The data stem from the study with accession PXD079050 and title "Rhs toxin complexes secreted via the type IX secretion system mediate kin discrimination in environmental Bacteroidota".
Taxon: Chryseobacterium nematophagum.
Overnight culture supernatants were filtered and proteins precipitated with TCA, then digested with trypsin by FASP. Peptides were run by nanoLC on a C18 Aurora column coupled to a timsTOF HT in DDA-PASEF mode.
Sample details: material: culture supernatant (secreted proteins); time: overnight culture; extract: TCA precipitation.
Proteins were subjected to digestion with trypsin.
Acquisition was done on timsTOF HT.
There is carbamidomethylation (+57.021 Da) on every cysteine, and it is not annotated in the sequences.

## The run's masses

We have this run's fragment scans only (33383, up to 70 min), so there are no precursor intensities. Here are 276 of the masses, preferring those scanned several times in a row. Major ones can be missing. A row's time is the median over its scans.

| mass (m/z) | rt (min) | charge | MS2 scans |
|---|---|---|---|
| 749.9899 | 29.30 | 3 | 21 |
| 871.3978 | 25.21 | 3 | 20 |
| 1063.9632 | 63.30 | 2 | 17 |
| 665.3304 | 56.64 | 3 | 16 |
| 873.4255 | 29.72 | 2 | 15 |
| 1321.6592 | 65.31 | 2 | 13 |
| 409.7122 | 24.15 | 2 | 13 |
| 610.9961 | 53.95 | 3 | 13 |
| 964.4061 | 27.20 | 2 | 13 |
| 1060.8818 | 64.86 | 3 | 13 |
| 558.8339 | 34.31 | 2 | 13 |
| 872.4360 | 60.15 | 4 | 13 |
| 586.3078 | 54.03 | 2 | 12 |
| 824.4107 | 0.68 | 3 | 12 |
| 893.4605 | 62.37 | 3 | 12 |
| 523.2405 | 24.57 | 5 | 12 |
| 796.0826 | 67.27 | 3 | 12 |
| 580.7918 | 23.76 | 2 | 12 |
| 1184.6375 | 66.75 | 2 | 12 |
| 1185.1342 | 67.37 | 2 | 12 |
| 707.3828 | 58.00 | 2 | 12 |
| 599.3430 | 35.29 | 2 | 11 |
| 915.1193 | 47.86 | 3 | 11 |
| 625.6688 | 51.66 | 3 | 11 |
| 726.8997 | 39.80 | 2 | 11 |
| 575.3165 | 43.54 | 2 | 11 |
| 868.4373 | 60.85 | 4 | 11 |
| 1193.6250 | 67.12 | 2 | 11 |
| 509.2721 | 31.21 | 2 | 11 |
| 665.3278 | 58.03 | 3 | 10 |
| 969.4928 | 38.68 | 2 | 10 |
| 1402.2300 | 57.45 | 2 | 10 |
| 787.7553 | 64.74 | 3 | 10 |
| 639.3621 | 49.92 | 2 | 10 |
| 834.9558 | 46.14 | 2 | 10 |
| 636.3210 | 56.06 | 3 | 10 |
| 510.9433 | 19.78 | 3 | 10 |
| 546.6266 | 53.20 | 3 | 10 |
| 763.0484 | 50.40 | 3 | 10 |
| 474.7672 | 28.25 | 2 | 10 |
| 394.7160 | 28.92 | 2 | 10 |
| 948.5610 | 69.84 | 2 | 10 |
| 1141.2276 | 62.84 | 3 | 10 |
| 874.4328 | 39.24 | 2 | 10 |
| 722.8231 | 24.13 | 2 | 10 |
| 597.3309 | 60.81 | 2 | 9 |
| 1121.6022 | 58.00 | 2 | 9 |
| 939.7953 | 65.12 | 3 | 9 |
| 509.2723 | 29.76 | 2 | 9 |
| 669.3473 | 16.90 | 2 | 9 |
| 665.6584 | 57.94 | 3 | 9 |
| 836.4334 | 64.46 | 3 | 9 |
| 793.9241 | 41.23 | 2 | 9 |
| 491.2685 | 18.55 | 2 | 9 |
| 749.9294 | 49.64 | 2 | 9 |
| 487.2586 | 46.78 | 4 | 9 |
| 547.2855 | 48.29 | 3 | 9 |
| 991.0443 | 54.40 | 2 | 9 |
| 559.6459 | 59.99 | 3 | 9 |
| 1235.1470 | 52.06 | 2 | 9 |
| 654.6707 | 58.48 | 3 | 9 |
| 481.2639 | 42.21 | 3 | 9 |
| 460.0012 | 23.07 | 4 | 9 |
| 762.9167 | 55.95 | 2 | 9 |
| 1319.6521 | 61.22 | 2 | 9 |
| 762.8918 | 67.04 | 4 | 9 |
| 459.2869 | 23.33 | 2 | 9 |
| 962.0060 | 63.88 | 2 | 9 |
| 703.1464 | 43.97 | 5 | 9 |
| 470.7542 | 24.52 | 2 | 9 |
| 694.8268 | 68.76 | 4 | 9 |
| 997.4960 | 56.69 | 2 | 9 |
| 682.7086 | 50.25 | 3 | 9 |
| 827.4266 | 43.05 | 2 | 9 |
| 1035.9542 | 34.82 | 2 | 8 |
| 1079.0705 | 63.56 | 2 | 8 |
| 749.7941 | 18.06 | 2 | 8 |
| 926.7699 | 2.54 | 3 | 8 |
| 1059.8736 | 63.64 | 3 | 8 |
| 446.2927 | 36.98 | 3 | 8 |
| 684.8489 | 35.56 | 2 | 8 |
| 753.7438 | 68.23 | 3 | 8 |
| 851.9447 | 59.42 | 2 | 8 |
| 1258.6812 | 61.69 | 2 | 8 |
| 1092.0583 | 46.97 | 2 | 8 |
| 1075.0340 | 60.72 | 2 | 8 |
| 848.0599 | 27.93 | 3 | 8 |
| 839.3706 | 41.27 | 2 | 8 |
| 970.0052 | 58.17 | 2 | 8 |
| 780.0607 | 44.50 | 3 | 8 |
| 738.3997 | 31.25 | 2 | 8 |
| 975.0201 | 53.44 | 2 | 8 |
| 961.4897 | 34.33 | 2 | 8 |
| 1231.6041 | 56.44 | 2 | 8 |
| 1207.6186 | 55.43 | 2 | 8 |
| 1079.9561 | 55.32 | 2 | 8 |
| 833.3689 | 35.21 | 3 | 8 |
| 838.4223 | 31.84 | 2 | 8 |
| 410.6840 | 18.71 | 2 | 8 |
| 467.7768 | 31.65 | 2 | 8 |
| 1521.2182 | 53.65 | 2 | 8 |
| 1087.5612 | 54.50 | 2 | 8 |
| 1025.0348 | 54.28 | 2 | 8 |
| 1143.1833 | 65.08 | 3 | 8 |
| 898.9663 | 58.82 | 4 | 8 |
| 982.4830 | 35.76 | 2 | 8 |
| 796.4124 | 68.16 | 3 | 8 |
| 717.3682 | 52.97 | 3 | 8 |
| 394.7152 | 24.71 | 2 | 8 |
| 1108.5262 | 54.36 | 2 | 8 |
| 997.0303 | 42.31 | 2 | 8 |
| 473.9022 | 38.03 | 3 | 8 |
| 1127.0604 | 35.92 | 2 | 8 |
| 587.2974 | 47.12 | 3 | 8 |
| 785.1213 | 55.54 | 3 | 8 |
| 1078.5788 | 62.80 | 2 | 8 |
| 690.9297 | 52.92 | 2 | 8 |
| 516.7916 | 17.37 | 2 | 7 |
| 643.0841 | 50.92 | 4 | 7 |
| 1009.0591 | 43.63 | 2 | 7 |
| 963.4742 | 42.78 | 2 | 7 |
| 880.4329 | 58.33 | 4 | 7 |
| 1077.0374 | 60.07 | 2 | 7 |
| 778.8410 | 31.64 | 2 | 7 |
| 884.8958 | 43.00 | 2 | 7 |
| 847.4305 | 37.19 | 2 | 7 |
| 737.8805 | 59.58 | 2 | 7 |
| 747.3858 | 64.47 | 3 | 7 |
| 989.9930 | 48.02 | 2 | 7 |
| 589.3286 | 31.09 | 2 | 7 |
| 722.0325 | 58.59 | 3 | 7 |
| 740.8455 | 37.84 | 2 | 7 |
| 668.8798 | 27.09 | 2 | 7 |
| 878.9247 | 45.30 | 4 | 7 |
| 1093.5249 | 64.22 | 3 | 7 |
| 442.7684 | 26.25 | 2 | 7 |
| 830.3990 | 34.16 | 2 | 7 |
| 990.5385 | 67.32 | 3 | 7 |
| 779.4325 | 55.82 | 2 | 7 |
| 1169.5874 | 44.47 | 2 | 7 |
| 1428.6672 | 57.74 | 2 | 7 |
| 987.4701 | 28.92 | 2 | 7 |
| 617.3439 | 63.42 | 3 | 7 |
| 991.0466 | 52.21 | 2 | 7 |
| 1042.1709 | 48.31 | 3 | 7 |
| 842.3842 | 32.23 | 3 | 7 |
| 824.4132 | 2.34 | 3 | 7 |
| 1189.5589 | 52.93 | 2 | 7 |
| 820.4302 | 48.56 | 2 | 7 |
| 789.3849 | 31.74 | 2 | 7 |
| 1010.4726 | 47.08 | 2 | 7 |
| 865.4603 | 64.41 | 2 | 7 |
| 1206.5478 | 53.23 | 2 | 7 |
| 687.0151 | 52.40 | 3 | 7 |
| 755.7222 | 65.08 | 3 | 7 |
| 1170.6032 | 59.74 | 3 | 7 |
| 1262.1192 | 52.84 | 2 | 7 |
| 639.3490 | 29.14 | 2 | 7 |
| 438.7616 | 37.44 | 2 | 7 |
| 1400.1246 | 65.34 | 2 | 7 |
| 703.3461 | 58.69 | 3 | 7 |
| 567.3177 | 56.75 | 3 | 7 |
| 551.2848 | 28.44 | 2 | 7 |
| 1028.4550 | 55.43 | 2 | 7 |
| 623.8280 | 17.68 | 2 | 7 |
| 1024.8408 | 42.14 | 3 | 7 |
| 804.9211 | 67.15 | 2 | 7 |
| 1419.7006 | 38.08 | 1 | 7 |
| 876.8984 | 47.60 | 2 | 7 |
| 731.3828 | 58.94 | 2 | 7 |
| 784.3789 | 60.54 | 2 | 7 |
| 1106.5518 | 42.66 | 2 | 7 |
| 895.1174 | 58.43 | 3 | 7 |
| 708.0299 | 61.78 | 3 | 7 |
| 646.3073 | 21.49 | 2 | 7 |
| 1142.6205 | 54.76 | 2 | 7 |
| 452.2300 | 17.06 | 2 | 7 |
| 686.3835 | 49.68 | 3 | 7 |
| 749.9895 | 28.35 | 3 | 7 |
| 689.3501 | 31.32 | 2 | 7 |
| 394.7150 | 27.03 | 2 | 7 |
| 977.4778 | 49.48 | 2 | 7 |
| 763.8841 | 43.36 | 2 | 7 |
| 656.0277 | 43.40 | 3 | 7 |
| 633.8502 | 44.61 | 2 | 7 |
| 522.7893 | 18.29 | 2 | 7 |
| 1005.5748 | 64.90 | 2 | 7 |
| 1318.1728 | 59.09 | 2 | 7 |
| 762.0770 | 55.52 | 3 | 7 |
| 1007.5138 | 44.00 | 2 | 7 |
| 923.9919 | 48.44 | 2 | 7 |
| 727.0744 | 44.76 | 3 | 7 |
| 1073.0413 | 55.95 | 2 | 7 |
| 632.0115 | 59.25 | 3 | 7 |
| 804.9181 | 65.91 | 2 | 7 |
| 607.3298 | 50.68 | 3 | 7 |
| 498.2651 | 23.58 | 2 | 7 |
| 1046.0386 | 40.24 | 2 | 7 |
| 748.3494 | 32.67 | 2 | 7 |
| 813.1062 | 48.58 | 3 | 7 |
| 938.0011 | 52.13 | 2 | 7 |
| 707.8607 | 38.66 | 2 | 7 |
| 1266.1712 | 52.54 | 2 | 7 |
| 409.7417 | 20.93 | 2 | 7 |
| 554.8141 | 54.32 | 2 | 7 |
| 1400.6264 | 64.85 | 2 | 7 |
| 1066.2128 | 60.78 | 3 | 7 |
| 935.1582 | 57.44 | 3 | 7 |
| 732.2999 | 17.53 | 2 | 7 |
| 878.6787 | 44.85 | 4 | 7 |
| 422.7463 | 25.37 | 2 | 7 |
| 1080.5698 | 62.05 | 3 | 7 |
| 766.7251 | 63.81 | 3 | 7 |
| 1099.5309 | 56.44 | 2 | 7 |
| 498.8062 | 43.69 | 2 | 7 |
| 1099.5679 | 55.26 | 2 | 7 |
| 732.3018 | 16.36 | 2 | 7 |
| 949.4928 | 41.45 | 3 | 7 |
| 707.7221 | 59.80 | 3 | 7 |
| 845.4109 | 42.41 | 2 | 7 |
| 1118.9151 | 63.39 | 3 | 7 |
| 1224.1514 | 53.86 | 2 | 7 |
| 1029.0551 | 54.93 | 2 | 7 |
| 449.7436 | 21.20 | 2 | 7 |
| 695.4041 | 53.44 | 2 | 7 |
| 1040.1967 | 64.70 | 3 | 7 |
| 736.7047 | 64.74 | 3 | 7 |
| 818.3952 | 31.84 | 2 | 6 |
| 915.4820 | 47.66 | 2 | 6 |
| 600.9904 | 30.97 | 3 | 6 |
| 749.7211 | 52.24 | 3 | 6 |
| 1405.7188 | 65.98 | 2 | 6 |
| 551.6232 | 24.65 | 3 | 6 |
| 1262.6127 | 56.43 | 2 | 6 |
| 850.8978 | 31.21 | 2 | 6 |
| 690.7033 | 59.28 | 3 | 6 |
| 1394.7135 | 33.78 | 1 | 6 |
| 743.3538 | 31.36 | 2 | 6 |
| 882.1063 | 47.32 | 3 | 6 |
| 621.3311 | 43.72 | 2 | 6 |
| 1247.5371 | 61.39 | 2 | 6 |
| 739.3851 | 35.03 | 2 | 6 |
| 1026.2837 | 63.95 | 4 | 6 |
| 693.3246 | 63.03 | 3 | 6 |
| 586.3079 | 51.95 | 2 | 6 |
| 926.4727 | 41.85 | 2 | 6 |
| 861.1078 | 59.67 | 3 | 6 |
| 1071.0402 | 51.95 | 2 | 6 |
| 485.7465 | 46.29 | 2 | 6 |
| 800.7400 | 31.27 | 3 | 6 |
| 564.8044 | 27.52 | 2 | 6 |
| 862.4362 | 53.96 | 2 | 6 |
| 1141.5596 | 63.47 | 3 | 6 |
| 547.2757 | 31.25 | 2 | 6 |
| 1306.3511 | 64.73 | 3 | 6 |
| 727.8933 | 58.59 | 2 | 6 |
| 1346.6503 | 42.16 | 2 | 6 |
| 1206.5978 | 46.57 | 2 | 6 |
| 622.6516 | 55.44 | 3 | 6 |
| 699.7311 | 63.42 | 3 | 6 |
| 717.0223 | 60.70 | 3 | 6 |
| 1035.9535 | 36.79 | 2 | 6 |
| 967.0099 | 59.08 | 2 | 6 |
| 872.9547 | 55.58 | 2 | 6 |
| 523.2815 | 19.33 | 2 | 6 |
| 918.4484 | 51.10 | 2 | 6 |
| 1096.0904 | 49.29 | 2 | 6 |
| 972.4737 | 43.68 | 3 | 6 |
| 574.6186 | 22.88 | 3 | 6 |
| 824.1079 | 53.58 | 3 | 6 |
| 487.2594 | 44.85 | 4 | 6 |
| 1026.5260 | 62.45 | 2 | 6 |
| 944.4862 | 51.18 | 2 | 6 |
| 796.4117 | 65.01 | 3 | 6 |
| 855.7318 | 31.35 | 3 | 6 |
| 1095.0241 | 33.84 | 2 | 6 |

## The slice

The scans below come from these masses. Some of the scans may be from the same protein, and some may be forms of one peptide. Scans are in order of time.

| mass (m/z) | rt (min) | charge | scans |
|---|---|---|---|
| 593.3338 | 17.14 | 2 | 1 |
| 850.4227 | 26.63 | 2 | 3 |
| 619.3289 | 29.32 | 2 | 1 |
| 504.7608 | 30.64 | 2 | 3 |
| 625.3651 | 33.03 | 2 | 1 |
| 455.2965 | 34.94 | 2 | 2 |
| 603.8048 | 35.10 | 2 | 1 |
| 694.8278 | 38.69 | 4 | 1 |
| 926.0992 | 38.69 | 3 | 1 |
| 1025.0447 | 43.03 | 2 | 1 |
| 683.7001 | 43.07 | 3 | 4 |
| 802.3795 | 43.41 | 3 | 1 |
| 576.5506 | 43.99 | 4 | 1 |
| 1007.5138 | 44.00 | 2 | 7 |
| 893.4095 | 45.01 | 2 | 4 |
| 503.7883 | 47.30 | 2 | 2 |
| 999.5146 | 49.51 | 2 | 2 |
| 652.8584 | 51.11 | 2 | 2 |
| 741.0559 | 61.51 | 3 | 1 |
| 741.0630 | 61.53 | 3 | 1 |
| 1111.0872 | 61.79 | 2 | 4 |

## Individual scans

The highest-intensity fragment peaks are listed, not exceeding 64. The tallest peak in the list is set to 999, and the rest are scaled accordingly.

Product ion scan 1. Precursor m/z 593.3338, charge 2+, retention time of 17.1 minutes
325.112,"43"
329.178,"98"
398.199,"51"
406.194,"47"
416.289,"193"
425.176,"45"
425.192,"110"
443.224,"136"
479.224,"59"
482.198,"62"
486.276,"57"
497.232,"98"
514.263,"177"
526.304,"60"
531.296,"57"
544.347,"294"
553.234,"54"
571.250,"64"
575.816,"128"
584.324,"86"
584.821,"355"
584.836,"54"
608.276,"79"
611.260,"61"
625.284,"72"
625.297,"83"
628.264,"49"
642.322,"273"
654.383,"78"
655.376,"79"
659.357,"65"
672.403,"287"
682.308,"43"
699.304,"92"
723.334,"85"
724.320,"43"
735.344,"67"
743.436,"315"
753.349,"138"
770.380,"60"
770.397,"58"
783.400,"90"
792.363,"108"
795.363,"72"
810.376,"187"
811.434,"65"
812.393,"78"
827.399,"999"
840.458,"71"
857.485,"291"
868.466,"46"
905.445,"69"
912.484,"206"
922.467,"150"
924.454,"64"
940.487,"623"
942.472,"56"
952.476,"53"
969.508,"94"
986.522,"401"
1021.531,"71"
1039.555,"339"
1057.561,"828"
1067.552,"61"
Ions assigned: 416.289: y4, 544.347: y5, 672.403: y6, 743.436: y7, 857.485: y8, 986.522: y9, 1057.561: y10, 329.178: b3, 443.224: b4, 514.263: b5, 642.322: b6, 770.380: b7, 827.399: b8, 940.487: b9, 1039.555: b10, 655.376: y6-NH3, 840.458: y8-NH3, 969.508: y9-NH3, 497.232: b5-NH3, 625.297: b6-NH3, 753.349: b7-NH3, 810.376: b8-NH3, 922.467: b9-H2O, 1021.531: b10-H2O, 584.324: prec-H2O++, 584.821: prec-NH3++
Candidates:
1. KAENAQQGIVK [very high, 99%]
Source protein: Beta-glucosidase (D1632_13005, A0A3M7L715)

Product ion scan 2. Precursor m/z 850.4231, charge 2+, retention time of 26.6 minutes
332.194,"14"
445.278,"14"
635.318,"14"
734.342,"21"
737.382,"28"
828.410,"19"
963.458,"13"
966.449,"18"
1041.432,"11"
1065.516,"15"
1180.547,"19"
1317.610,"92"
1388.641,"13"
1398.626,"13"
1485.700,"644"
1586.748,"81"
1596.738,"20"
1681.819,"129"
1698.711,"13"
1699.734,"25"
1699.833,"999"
Ions assigned: 332.194: y3, 445.278: y4, 737.382: y6, 966.449: y8, 1065.516: y9, 1180.547: y10, 1317.610: y11, 1388.641: y12, 1485.700: y13, 1586.748: y14, 635.318: b6, 963.458: b9, 734.342: y13-H2O++, 1699.833: prec
Candidates:
1. ITPAHDVNDYEIGQK [very high, 99%]
Source protein: Valine--tRNA ligase (valS, A0A3M7L923)

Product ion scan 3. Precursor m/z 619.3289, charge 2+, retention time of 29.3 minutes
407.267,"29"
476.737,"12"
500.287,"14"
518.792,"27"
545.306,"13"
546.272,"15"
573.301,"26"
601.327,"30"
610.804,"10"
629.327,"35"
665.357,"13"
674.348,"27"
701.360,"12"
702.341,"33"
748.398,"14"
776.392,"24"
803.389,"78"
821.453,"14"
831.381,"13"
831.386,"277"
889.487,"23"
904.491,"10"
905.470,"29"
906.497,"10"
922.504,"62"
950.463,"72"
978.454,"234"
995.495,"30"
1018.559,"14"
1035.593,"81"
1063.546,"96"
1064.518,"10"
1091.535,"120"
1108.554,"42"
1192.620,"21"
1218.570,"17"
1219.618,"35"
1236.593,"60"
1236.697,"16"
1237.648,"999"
Ions assigned: 407.267: y3, 665.357: y5, 821.453: y6, 922.504: y7, 1035.593: y8, 573.301: b5, 702.341: b6, 831.386: b7, 978.454: b8, 1091.535: b9, 546.272: b9++, 904.491: y7-H2O, 905.470: y7-NH3, 1018.559: y8-NH3, 545.306: a5, 674.348: a6, 803.389: a7, 950.463: a8, 1063.546: a9, 610.804: prec-NH3++, 1237.648: prec, 500.287: int ITRE
Candidates:
1. SDITREEFLK [very high, 99%]
Source protein: Valine--tRNA ligase (valS, A0A3M7L923)

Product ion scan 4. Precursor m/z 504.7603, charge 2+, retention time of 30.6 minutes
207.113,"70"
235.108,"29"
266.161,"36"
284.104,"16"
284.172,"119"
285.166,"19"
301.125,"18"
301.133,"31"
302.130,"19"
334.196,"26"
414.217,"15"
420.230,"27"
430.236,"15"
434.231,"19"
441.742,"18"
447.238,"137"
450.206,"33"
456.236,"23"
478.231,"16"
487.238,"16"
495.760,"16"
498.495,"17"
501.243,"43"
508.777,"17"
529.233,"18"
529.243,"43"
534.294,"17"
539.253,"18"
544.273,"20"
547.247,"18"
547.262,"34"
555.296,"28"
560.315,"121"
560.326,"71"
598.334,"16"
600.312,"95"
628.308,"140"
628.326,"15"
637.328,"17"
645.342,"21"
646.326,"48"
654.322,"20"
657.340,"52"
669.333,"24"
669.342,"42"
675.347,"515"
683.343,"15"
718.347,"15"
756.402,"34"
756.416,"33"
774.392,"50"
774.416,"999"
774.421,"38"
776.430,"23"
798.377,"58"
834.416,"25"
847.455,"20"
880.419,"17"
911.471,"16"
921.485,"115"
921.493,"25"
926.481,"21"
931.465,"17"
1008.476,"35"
Ions assigned: 284.172: y2, 447.238: y3, 560.315: y4, 675.347: y5, 774.416: y6, 921.485: y7, 235.108: b2, 266.161: y2-H2O, 657.340: y5-H2O, 756.402: y6-H2O, 544.273: b5-H2O, 207.113: a2, 495.760: prec-H2O++, 414.217: int LYH, 529.243: int DLYH
Candidates:
1. SFVDLYHK [very high, 99%]
Source protein: Valine--tRNA ligase (valS, A0A3M7L923)

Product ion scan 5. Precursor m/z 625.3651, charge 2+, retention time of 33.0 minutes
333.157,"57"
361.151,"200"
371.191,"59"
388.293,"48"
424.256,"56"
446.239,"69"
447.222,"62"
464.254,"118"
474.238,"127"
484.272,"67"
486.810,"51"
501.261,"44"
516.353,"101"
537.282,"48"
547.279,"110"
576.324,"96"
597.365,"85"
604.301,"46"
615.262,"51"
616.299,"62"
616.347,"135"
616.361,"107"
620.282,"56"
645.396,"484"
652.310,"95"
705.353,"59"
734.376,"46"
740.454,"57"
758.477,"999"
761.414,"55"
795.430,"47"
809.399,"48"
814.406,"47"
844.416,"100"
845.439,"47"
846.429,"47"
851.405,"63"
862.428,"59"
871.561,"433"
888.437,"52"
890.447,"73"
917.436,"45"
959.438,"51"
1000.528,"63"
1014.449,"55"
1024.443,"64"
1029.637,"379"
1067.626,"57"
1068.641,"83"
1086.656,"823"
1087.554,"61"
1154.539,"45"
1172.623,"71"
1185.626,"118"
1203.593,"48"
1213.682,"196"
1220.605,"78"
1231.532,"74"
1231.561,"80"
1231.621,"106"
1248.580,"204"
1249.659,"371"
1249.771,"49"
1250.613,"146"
Ions assigned: 388.293: y3, 516.353: y4, 645.396: y5, 758.477: y6, 871.561: y7, 486.810: y8++, 1029.637: y9, 1086.656: y10, 734.376: b7, 862.428: b8, 1068.641: y10-H2O, 361.151: b4-H2O, 474.238: b5-H2O, 844.416: b8-H2O, 616.361: prec-H2O++, 371.191: int LEQ
Candidates:
1. YGGTILEQLKK [very high, 99%]
Source protein: Valine--tRNA ligase (valS, A0A3M7L923)

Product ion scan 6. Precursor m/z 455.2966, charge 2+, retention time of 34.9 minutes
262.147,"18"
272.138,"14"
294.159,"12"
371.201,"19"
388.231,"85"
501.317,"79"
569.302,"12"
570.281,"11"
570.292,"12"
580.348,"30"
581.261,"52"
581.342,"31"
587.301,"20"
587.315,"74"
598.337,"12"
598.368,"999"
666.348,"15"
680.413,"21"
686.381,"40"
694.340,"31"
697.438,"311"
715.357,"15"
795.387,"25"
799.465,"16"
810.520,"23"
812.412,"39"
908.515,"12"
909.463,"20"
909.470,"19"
Ions assigned: 388.231: y3, 501.317: y4, 598.368: y5, 697.438: y6, 810.520: y7, 272.138: y2-NH3, 371.201: y3-NH3, 581.342: y5-NH3, 680.413: y6-NH3
Candidates:
1. VIVPIVNR [very high, 99%]
Source protein: Valine--tRNA ligase (valS, A0A3M7L923)

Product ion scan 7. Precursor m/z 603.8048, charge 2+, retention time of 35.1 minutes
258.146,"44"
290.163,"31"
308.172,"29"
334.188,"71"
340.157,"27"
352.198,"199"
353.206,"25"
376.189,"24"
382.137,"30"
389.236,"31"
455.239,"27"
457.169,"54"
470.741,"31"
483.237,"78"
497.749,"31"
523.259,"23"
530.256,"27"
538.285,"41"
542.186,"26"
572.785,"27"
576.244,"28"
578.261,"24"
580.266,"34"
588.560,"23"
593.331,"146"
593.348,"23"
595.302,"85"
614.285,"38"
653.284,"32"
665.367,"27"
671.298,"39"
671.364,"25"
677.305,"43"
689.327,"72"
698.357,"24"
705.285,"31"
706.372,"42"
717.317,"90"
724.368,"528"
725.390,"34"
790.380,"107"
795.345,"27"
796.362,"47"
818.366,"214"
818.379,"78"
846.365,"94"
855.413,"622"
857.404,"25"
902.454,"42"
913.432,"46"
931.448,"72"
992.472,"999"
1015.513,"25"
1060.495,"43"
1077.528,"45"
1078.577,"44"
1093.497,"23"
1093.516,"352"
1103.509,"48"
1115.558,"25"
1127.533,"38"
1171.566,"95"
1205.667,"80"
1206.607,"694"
Ions assigned: 389.236: y3, 593.331: y5, 724.368: y6, 855.413: y7, 992.472: y8, 1093.516: y9, 352.198: b3, 483.237: b4, 614.285: b5, 671.298: b6, 818.366: b7, 931.448: b8, 1060.495: b9, 258.146: y2-H2O, 706.372: y6-H2O, 334.188: b3-H2O, 653.284: b6-H2O, 913.432: b8-H2O, 595.302: prec-NH3++, 1206.607: prec, 457.169: int HMMG
Candidates:
1. LTHMMGFLEK [very high, 99%]
Source protein: Beta-glucosidase (D1632_13005, A0A3M7L715)

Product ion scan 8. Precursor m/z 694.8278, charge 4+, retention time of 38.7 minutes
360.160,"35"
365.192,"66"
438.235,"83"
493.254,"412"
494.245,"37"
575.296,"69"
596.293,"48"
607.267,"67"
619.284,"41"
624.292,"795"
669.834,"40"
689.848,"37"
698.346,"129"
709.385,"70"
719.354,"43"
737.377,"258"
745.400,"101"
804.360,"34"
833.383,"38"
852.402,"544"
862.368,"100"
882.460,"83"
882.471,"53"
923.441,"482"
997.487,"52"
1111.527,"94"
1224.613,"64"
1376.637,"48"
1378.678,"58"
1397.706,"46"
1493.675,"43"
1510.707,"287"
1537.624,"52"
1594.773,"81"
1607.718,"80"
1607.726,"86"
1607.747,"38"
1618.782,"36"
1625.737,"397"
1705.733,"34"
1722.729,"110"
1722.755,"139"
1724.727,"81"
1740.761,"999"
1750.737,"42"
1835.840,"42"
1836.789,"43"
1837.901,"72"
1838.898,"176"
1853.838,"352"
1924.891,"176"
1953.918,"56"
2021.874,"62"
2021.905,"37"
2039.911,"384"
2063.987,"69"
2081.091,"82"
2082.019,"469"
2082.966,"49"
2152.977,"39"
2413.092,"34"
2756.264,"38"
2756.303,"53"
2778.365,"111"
Ions assigned: 438.235: y4, 575.296: y5, 745.400: y7, 882.460: y8, 997.487: y9, 1111.527: y10, 1224.613: y11, 669.834: y12++, 698.346: y13++, 1510.707: y14, 1625.737: y15, 1740.761: y16, 1853.838: y17, 1924.891: y18, 2039.911: y19, 2152.977: y20, 365.192: b3, 493.254: b4, 624.292: b5, 737.377: b6, 852.402: b7, 923.441: b8, 833.383: b15++, 1493.675: y14-NH3, 1607.718: y15-H2O, 804.360: y15-H2O++, 1722.755: y16-H2O, 862.368: y16-NH3++, 1835.840: y17-H2O, 2021.905: y19-H2O, 607.267: b5-NH3, 709.385: a6, 360.160: int MID
Candidates:
1. HNLQMIDALDDDGNLNDHGLHYAGK [very high, 99%]
Source protein: Valine--tRNA ligase (valS, A0A3M7L923)

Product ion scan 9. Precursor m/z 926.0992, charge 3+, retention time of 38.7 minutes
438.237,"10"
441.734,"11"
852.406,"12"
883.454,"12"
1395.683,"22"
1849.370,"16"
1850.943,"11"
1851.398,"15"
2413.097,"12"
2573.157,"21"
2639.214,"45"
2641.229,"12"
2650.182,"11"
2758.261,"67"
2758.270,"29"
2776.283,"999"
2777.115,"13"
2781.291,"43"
Ions assigned: 438.237: y4, 441.734: y8++, 1395.683: y13, 2639.214: y24, 852.406: b7, 2573.157: b23, 2776.283: prec
Candidates:
1. HNLQMIDALDDDGNLNDHGLHYAGK [high, 90%]
Source protein: Valine--tRNA ligase (valS, A0A3M7L923)

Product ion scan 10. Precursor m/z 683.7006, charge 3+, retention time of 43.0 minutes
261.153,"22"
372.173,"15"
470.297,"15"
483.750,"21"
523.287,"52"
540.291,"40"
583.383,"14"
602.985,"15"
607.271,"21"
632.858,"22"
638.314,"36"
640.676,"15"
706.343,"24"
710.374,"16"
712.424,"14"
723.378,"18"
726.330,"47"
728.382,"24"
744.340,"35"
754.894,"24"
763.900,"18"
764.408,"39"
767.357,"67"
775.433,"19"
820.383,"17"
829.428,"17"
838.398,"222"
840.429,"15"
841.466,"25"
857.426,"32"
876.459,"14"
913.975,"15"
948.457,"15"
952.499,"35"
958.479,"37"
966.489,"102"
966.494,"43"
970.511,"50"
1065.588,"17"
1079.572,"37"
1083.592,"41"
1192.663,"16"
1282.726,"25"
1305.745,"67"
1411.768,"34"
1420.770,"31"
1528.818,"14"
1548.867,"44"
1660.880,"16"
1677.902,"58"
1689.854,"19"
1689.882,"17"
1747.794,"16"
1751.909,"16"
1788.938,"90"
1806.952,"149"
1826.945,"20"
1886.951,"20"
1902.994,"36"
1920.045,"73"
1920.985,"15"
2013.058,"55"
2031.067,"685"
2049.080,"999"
Ions assigned: 261.153: y2, 523.287: y4, 638.314: y5, 767.357: y6, 838.398: y7, 966.489: y8, 483.750: y8++, 1079.572: y9, 540.291: y9++, 1192.663: y10, 1305.745: y11, 1420.770: y12, 1548.867: y13, 1677.902: y14, 1806.952: y15, 602.985: y15+++, 1920.045: y16, 372.173: b3, 744.340: b6, 857.426: b7, 970.511: b8, 1083.592: b9, 1282.726: b11, 1411.768: b12, 763.900: b13++, 1689.854: b14, 1788.938: b15, 820.383: y7-H2O, 1660.880: y14-NH3, 726.330: b6-H2O, 952.499: b8-H2O, 1065.588: b9-H2O, 632.858: b11-H2O++, 754.894: b13-H2O++, 829.428: a7, 2049.080: prec, 470.297: int KDLL
Candidates:
1. ELEEKDLLLKAEDYVNK [very high, 99%]
Source protein: Valine--tRNA ligase (valS, A0A3M7L923)

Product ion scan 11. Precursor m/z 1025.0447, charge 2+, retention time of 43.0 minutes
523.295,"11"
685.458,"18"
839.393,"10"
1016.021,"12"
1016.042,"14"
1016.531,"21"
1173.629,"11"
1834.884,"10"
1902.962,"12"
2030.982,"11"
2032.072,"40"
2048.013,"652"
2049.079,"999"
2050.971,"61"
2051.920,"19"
Ions assigned: 523.295: y4, 1902.962: b16, 1016.042: prec-H2O++, 1016.531: prec-NH3++, 2049.079: prec
Candidates:
1. ELEEKDLLLKAEDYVNK [low, 60%]
2. none of these [low, 40%]
Source protein: Valine--tRNA ligase (valS, A0A3M7L923), if the peptide is right

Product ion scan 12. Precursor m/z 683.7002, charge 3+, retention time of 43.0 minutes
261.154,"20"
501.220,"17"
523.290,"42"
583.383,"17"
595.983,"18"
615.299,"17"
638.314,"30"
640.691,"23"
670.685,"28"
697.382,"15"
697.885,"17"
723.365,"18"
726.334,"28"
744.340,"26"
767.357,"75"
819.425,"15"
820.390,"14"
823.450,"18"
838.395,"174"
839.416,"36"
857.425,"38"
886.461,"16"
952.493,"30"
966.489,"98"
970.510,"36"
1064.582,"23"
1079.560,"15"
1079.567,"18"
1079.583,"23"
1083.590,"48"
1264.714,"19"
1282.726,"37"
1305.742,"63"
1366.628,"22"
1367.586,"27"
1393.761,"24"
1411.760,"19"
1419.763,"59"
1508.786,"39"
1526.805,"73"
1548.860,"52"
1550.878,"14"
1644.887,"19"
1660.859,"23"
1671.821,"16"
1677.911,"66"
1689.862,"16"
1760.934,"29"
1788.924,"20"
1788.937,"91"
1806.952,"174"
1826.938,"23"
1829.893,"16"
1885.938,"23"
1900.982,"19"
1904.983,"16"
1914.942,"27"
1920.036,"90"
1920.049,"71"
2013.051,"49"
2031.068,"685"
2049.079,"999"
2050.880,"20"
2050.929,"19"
The same precursor as scan 10 and at about the same time. The peaks in common include scan 10's y7, y8, y9, y11, y13, y14, y15 and y16.
Ions assigned: 261.154: y2, 523.290: y4, 638.314: y5, 767.357: y6, 838.395: y7, 966.489: y8, 1079.567: y9, 1305.742: y11, 1548.860: y13, 1677.911: y14, 1806.952: y15, 1920.036: y16, 501.220: b4, 744.340: b6, 857.425: b7, 970.510: b8, 1083.590: b9, 1282.726: b11, 1411.760: b12, 1526.805: b13, 1689.862: b14, 1788.924: b15, 820.390: y7-H2O, 1788.937: y15-H2O, 726.334: b6-H2O, 839.416: b7-H2O, 952.493: b8-H2O, 1264.714: b11-H2O, 1393.761: b12-H2O, 697.382: b12-H2O++, 1508.786: b13-H2O, 886.461: b15-NH3++, 1885.938: b16-NH3, 1760.934: a15, 2049.079: prec, 697.885: b12-H2O++ isotope
Candidates:
1. ELEEKDLLLKAEDYVNK [very high, 99%]
Source protein: Valine--tRNA ligase (valS, A0A3M7L923)

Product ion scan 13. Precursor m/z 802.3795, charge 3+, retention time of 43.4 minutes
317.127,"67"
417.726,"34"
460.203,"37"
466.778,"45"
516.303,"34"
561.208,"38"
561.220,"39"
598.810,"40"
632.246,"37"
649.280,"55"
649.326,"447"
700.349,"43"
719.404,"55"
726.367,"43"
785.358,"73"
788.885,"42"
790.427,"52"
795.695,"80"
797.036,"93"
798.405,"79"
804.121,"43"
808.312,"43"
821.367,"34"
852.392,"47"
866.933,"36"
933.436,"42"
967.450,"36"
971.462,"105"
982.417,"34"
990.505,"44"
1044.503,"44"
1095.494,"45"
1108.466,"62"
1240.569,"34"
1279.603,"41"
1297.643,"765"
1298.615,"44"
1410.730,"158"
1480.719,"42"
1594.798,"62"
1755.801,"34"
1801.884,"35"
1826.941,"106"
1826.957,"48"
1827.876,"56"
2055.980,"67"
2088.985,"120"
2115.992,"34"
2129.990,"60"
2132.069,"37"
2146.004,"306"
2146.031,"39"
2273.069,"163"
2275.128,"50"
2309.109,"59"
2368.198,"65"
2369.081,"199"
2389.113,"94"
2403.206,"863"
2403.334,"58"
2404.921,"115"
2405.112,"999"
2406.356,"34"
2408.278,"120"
Ions assigned: 719.404: y7, 790.427: y8, 1297.643: y13, 649.326: y13++, 1410.730: y14, 1827.876: y17, 971.462: y18++, 2088.985: y19, 2146.004: y20, 317.127: b3, 649.280: b6, 1108.466: b9, 561.208: b5-NH3, 632.246: b6-NH3, 2405.112: prec, 460.203: int CWI
Candidates:
1. MQGFNACWIPGTDHASIATEAK [high, 90%]
Source protein: Valine--tRNA ligase (valS, A0A3M7L923)

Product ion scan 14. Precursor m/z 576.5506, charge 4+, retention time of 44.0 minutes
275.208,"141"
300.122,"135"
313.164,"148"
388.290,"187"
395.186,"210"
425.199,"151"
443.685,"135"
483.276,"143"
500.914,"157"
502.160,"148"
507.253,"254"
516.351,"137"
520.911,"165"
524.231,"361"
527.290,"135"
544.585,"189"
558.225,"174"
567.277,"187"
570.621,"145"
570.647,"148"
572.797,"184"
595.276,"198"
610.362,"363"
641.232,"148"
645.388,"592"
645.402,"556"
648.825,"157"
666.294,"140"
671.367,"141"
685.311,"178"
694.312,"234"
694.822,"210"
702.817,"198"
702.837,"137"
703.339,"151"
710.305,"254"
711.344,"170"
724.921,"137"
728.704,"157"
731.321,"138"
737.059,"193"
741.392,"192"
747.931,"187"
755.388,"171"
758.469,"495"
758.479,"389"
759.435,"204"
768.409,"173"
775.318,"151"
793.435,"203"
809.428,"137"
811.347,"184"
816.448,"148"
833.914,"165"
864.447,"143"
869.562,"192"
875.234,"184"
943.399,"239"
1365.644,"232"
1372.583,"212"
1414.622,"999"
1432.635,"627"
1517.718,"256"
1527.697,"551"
Compared with scan 5, this peptide measures about 1053.46 Da heavier. Recurring here: scan 5's y3, y4, y5 and y6.
Ions assigned: 275.208: y2, 388.290: y3, 516.351: y4, 645.388: y5, 758.479: y6, 395.186: b3, 524.231: b4, 710.305: b5, 811.347: b6, 666.294: b11++, 1432.635: b12, 1414.622: b12-H2O, 1527.697: b13-H2O
Candidates:
1. HAWEWTDKYGGTILEQLKK [very high, 99%]
Source protein: Valine--tRNA ligase (valS, A0A3M7L923)

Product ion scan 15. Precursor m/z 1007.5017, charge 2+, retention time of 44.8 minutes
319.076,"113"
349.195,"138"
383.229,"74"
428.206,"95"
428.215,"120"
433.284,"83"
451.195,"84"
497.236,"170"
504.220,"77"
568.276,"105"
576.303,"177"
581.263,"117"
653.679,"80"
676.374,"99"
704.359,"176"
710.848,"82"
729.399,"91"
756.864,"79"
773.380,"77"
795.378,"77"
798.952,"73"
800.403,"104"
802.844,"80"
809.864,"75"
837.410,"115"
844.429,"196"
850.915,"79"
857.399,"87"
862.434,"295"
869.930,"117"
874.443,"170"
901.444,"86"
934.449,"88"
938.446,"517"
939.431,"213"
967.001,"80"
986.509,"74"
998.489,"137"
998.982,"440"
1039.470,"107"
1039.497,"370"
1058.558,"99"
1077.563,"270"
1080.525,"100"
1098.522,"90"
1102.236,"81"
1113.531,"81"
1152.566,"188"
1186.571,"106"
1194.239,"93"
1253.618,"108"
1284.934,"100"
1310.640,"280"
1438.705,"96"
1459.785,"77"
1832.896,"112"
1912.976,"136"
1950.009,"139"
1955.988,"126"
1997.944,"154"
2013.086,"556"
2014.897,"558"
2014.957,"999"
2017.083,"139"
Ions assigned: 581.263: y4, 938.446: y7, 1039.497: y8, 1152.566: y9, 1253.618: y10, 1310.640: y11, 1438.705: y12, 576.303: b5, 704.359: b6, 862.434: b8, 874.443: y7-CH4SO, 568.276: y9-NH3++, 710.848: y12-H2O++, 1832.896: y16-H2O, 844.429: b8-H2O, 1058.558: b10-H2O, 998.489: prec-H2O++, 998.982: prec-NH3++, 428.215: int AIDQ
Candidates:
1. YLAIDQGTITPM[Oxidation]IENYR [high, 90%]
Source protein: Beta-glucosidase (D1632_13005, A0A3M7L715)

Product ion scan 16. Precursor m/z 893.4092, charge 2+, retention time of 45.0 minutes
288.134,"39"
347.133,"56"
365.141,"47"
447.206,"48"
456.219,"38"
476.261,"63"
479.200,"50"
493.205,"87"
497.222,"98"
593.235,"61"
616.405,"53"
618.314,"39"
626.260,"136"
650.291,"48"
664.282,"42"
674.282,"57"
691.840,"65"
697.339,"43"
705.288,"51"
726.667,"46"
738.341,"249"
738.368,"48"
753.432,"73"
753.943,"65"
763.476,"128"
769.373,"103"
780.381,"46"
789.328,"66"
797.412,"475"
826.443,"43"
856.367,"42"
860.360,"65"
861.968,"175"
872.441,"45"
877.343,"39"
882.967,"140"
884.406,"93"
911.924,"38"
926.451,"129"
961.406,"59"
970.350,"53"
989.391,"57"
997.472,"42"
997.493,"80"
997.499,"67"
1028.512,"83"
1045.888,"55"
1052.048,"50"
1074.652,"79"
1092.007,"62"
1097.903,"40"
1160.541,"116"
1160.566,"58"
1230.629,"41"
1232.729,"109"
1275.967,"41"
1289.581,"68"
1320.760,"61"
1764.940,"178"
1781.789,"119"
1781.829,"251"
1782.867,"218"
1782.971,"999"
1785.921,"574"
Ions assigned: 476.261: y4, 797.412: y7, 926.451: y8, 997.493: y9, 1160.541: y10, 1289.581: y11, 738.341: y12++, 497.222: b3, 626.260: b4, 789.328: b5, 860.360: b6, 989.391: b7, 780.381: y7-NH3, 479.200: b3-H2O, 961.406: a7, 884.406: prec-H2O++
Candidates:
1. YFWEYAEPHSMLGR [very high, 99%]
Source protein: Beta-glucosidase (D1632_13005, A0A3M7L715)

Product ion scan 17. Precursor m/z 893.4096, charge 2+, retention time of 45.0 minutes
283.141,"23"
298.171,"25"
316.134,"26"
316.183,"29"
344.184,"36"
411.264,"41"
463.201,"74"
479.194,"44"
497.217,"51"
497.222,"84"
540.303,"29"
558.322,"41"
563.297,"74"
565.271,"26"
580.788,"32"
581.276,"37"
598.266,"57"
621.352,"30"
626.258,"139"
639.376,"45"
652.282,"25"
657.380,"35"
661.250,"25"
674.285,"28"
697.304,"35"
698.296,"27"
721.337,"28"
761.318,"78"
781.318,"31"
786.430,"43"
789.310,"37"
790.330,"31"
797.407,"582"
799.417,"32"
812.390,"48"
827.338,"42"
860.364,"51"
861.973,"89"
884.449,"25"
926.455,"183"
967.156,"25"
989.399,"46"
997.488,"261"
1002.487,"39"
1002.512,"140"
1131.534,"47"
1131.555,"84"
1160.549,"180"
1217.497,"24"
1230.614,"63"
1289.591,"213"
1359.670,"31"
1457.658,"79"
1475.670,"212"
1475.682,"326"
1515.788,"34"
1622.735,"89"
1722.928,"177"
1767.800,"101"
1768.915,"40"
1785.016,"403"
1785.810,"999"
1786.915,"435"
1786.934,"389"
Same precursor as scan 16 and at about the same time. The peaks in common include that scan's b4, b6, b7, y7, y8, y9, y10 and y11.
Ions assigned: 563.297: y5, 797.407: y7, 926.455: y8, 997.488: y9, 1160.549: y10, 1289.591: y11, 1475.670: y12, 1622.735: y13, 497.217: b3, 626.258: b4, 860.364: b6, 989.399: b7, 1457.658: y12-H2O, 283.141: a2, 598.266: a4, 1785.810: prec, 479.194: int WEY
Candidates:
1. YFWEYAEPHSMLGR [very high, 99%]
Source protein: Beta-glucosidase (D1632_13005, A0A3M7L715)

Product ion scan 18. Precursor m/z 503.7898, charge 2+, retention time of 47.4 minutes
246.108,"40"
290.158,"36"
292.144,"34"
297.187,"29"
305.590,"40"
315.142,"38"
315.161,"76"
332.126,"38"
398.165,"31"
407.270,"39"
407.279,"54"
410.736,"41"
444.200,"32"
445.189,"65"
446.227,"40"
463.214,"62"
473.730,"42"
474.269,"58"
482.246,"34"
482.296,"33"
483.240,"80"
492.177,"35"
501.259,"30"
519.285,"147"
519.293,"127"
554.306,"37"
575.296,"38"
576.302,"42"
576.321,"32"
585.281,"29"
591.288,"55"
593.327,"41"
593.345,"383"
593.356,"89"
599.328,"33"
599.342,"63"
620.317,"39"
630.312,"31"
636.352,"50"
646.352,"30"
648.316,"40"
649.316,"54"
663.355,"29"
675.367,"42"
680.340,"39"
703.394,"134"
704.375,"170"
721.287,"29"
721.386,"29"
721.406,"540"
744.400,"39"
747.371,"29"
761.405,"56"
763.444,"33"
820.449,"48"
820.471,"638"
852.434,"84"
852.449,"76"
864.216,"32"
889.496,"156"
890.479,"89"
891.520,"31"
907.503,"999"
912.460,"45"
Ions assigned: 407.270: y3, 593.345: y4, 721.406: y5, 820.471: y6, 410.736: y6++, 907.503: y7, 747.371: b6, 576.321: y4-NH3, 704.375: y5-NH3, 889.496: y7-H2O, 890.479: y7-NH3, 315.142: int QW, 575.296: int QWFL
Candidates:
1. VSVQWFLK [very high, 98%]
Source protein: Valine--tRNA ligase (valS, A0A3M7L923)

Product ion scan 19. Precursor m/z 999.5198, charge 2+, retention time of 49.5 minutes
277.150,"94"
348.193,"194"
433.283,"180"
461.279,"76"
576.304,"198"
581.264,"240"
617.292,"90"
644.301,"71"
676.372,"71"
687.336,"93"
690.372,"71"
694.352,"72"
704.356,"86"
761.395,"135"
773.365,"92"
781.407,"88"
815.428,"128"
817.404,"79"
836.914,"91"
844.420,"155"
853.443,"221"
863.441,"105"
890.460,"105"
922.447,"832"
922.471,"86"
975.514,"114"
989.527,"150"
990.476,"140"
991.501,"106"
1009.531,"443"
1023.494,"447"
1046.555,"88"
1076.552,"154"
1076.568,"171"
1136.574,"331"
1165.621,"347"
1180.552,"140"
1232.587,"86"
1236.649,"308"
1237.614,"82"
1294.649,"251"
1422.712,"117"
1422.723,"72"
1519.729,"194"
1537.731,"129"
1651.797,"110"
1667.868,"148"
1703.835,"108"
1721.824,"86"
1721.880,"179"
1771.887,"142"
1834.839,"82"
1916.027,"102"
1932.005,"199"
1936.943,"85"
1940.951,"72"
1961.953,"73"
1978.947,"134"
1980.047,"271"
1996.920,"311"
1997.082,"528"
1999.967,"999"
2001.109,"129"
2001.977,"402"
Against scan 15, the neutral mass is about 15.96 Da lighter. The peaks in common include that scan's b5, b6 and y4. Moved by the same mass: that scan's y11 to 1294.649, y12 to 1422.712.
Ions assigned: 581.264: y4, 694.352: y5, 922.447: y7, 1023.494: y8, 1136.574: y9, 1237.614: y10, 1294.649: y11, 1422.712: y12, 1537.731: y13, 1721.880: y15, 277.150: b2, 348.193: b3, 461.279: b4, 576.304: b5, 704.356: b6, 761.395: b7, 975.514: b9, 1076.568: b10, 1519.729: y13-H2O, 817.404: y14-NH3++, 1703.835: y15-H2O, 687.336: b6-NH3, 844.420: b8-H2O, 433.283: a4, 676.372: a6
Candidates:
1. YLAIDQGTITPMIENYR [high, 90%]
Source protein: Beta-glucosidase (D1632_13005, A0A3M7L715)
Looks chimeric with: LLVSEGYAGVGVYNLSTGAK [z=2] - 853.443: y8, 890.460: b9, 989.527: b10, 1009.531: y10, 1046.555: b11, 1165.621: y12, 1422.723: b14, 1771.887: y18

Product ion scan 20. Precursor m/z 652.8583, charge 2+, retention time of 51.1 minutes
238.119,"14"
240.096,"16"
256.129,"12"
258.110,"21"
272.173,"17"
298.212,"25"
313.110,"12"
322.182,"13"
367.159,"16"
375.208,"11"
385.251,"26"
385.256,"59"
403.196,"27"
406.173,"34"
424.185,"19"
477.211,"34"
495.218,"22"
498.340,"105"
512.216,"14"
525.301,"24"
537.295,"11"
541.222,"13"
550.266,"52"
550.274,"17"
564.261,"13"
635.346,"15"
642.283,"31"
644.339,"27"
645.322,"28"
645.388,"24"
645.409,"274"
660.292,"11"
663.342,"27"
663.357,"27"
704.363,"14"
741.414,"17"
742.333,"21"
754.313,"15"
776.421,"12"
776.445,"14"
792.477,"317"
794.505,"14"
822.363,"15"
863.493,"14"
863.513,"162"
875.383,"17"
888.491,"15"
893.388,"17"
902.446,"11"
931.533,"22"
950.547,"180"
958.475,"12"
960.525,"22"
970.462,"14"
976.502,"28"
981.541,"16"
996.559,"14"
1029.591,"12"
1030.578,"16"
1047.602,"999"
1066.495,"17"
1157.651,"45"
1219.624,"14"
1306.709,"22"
Ions assigned: 272.173: y2, 385.256: y3, 498.340: y4, 645.409: y5, 792.477: y6, 863.513: y7, 950.547: y8, 1047.602: y9, 258.110: b2, 1029.591: y9-H2O, 1030.578: y9-NH3, 1157.651: y10-H2O, 240.096: b2-H2O, 424.185: b4-H2O, 495.218: b5-H2O, 642.283: b6-H2O, 902.446: b8-H2O, 644.339: prec-NH3++, 238.119: int PSA-H2O, 256.129: int PSA, 403.196: int PSAF, 550.266: int PSAFF
Candidates:
1. EQPSAFFILPR [very high, 99%]
Source protein: Uncharacterized protein (D1632_12460, A0A3M7L6S0)

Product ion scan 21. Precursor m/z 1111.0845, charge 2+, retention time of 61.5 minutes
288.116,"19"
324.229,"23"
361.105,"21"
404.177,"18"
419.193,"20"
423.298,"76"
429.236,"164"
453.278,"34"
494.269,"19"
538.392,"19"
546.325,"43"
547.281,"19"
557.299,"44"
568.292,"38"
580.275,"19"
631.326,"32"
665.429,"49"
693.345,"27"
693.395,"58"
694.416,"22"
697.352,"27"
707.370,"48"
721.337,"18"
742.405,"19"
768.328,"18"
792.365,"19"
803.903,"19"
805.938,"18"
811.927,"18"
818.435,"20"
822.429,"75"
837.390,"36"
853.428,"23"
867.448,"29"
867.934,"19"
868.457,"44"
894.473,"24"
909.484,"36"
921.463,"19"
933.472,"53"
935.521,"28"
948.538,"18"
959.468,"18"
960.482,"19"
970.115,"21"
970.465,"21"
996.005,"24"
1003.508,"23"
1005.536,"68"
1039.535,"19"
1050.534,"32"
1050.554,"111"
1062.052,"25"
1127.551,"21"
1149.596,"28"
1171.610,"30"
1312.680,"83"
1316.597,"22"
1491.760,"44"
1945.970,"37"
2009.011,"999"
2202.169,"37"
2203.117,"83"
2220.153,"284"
Ions assigned: 546.325: y6, 693.395: y7, 822.429: y8, 935.521: y9, 1050.554: y10, 1149.596: y11, 1312.680: y12, 2009.011: y18, 423.298: b4, 665.429: b6, 909.484: b8, 1171.610: b10, 996.005: y18-H2O++, 324.229: int IPI
Candidates:
1. VIPIIEDEYVDIEFGTGALK [very high, 99%]
Source protein: Valine--tRNA ligase (valS, A0A3M7L923)

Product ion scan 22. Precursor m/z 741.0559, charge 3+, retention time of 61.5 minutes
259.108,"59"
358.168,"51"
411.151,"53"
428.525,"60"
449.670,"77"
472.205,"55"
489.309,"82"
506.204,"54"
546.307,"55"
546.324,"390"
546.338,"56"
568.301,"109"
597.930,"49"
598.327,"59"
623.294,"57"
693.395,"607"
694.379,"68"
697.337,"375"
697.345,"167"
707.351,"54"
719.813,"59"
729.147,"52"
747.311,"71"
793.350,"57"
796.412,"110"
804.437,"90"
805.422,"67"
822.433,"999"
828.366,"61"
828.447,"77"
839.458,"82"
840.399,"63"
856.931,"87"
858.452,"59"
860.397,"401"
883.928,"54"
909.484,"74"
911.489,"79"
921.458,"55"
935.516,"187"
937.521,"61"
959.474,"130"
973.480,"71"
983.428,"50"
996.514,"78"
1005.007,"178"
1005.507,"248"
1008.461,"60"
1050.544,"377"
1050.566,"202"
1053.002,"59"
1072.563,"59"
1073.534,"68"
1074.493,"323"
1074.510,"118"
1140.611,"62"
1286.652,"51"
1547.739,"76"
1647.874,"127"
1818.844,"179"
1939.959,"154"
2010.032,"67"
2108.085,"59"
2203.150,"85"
Same neutral mass as scan 21, at another charge and at about the same time. Recurring here: that scan's b8, y6, y7, y8, y9 and y10.
Ions assigned: 489.309: y5, 546.324: y6, 693.395: y7, 822.433: y8, 935.516: y9, 1050.544: y10, 1005.007: y18++, 909.484: b8, 1072.563: b9, 1286.652: b11, 568.301: int PIIED, 697.337: int PIIEDE, 1005.507: y18++ isotope
Candidates:
1. VIPIIEDEYVDIEFGTGALK [high, 90%]
Source protein: Valine--tRNA ligase (valS, A0A3M7L923)

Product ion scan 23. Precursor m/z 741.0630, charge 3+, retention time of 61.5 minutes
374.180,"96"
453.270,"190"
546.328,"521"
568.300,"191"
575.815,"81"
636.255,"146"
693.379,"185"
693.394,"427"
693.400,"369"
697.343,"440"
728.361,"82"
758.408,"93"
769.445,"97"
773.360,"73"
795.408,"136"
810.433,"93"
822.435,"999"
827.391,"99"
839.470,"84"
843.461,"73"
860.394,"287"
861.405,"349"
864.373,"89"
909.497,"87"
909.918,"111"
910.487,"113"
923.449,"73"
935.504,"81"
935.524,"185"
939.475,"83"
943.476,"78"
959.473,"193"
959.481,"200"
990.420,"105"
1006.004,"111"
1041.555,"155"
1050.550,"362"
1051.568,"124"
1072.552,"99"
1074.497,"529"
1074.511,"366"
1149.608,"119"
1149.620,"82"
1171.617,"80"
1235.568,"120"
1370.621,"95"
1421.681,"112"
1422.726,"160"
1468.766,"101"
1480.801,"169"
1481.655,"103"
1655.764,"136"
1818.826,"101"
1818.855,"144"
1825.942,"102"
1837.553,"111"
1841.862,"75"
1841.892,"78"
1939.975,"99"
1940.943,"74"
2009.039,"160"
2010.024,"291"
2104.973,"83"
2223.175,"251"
Same neutral mass as scan 21, at another charge and at about the same time. The peaks in common include that scan's b10, y6, y7, y8, y9, y10, y11 and y18.
Ions assigned: 546.328: y6, 693.394: y7, 822.435: y8, 935.524: y9, 1050.550: y10, 1149.620: y11, 2009.039: y18, 909.497: b8, 1072.552: b9, 1171.617: b10, 453.270: int PIIE, 568.300: int PIIED, 697.343: int PIIEDE
Candidates:
1. VIPIIEDEYVDIEFGTGALK [high, 90%]
Source protein: Valine--tRNA ligase (valS, A0A3M7L923)

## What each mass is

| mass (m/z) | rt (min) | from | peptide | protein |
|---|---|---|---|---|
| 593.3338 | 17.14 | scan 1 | KAENAQQGIVK | Beta-glucosidase (A0A3M7L715) |
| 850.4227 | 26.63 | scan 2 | ITPAHDVNDYEIGQK | valS |
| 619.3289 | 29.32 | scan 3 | SDITREEFLK | valS |
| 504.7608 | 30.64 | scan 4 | SFVDLYHK | valS |
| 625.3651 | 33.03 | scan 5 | YGGTILEQLKK | valS |
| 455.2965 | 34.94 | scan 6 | VIVPIVNR | valS |
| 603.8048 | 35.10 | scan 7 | LTHMMGFLEK | Beta-glucosidase (A0A3M7L715) |
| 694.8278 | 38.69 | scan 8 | HNLQMIDALDDDGNLNDHGLHYAGK | valS |
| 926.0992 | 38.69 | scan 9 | HNLQMIDALDDDGNLNDHGLHYAGK | valS |
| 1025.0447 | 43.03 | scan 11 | ELEEKDLLLKAEDYVNK (uncertain) | valS, if the peptide is right |
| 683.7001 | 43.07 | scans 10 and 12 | ELEEKDLLLKAEDYVNK | valS |
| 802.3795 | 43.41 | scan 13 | MQGFNACWIPGTDHASIATEAK | valS |
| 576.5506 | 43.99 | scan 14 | HAWEWTDKYGGTILEQLKK | valS |
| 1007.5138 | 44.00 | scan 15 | YLAIDQGTITPM[Oxidation]IENYR | Beta-glucosidase (A0A3M7L715) |
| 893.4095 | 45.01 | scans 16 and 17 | YFWEYAEPHSMLGR | Beta-glucosidase (A0A3M7L715) |
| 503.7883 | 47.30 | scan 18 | VSVQWFLK | valS |
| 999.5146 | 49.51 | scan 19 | YLAIDQGTITPMIENYR | Beta-glucosidase (A0A3M7L715) |
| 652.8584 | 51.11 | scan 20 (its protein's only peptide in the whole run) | EQPSAFFILPR | Uncharacterized protein (A0A3M7L6S0) (rests on one peptide) |
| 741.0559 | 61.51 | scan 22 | VIPIIEDEYVDIEFGTGALK | valS |
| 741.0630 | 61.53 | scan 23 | VIPIIEDEYVDIEFGTGALK | valS |
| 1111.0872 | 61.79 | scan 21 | VIPIIEDEYVDIEFGTGALK | valS |

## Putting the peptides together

- Scans 1, 7, 15, 16, 17 and 19: 4 peptides of Beta-glucosidase (D1632_13005, A0A3M7L715). These scans cover residues 25-35, 54-67, 114-123 and 415-431 of its 462 residues.
- Scans 2, 3, 4, 5, 6, 8, 9, 10, 12, 13, 14, 18, 21, 22 and 23: 11 peptides of Valine--tRNA ligase (valS, A0A3M7L923). These scans cover residues 69-90, 103-131, 156-163, 244-311, 323-339 and 354-361 of its 871 residues. Scan 11 may belong here too.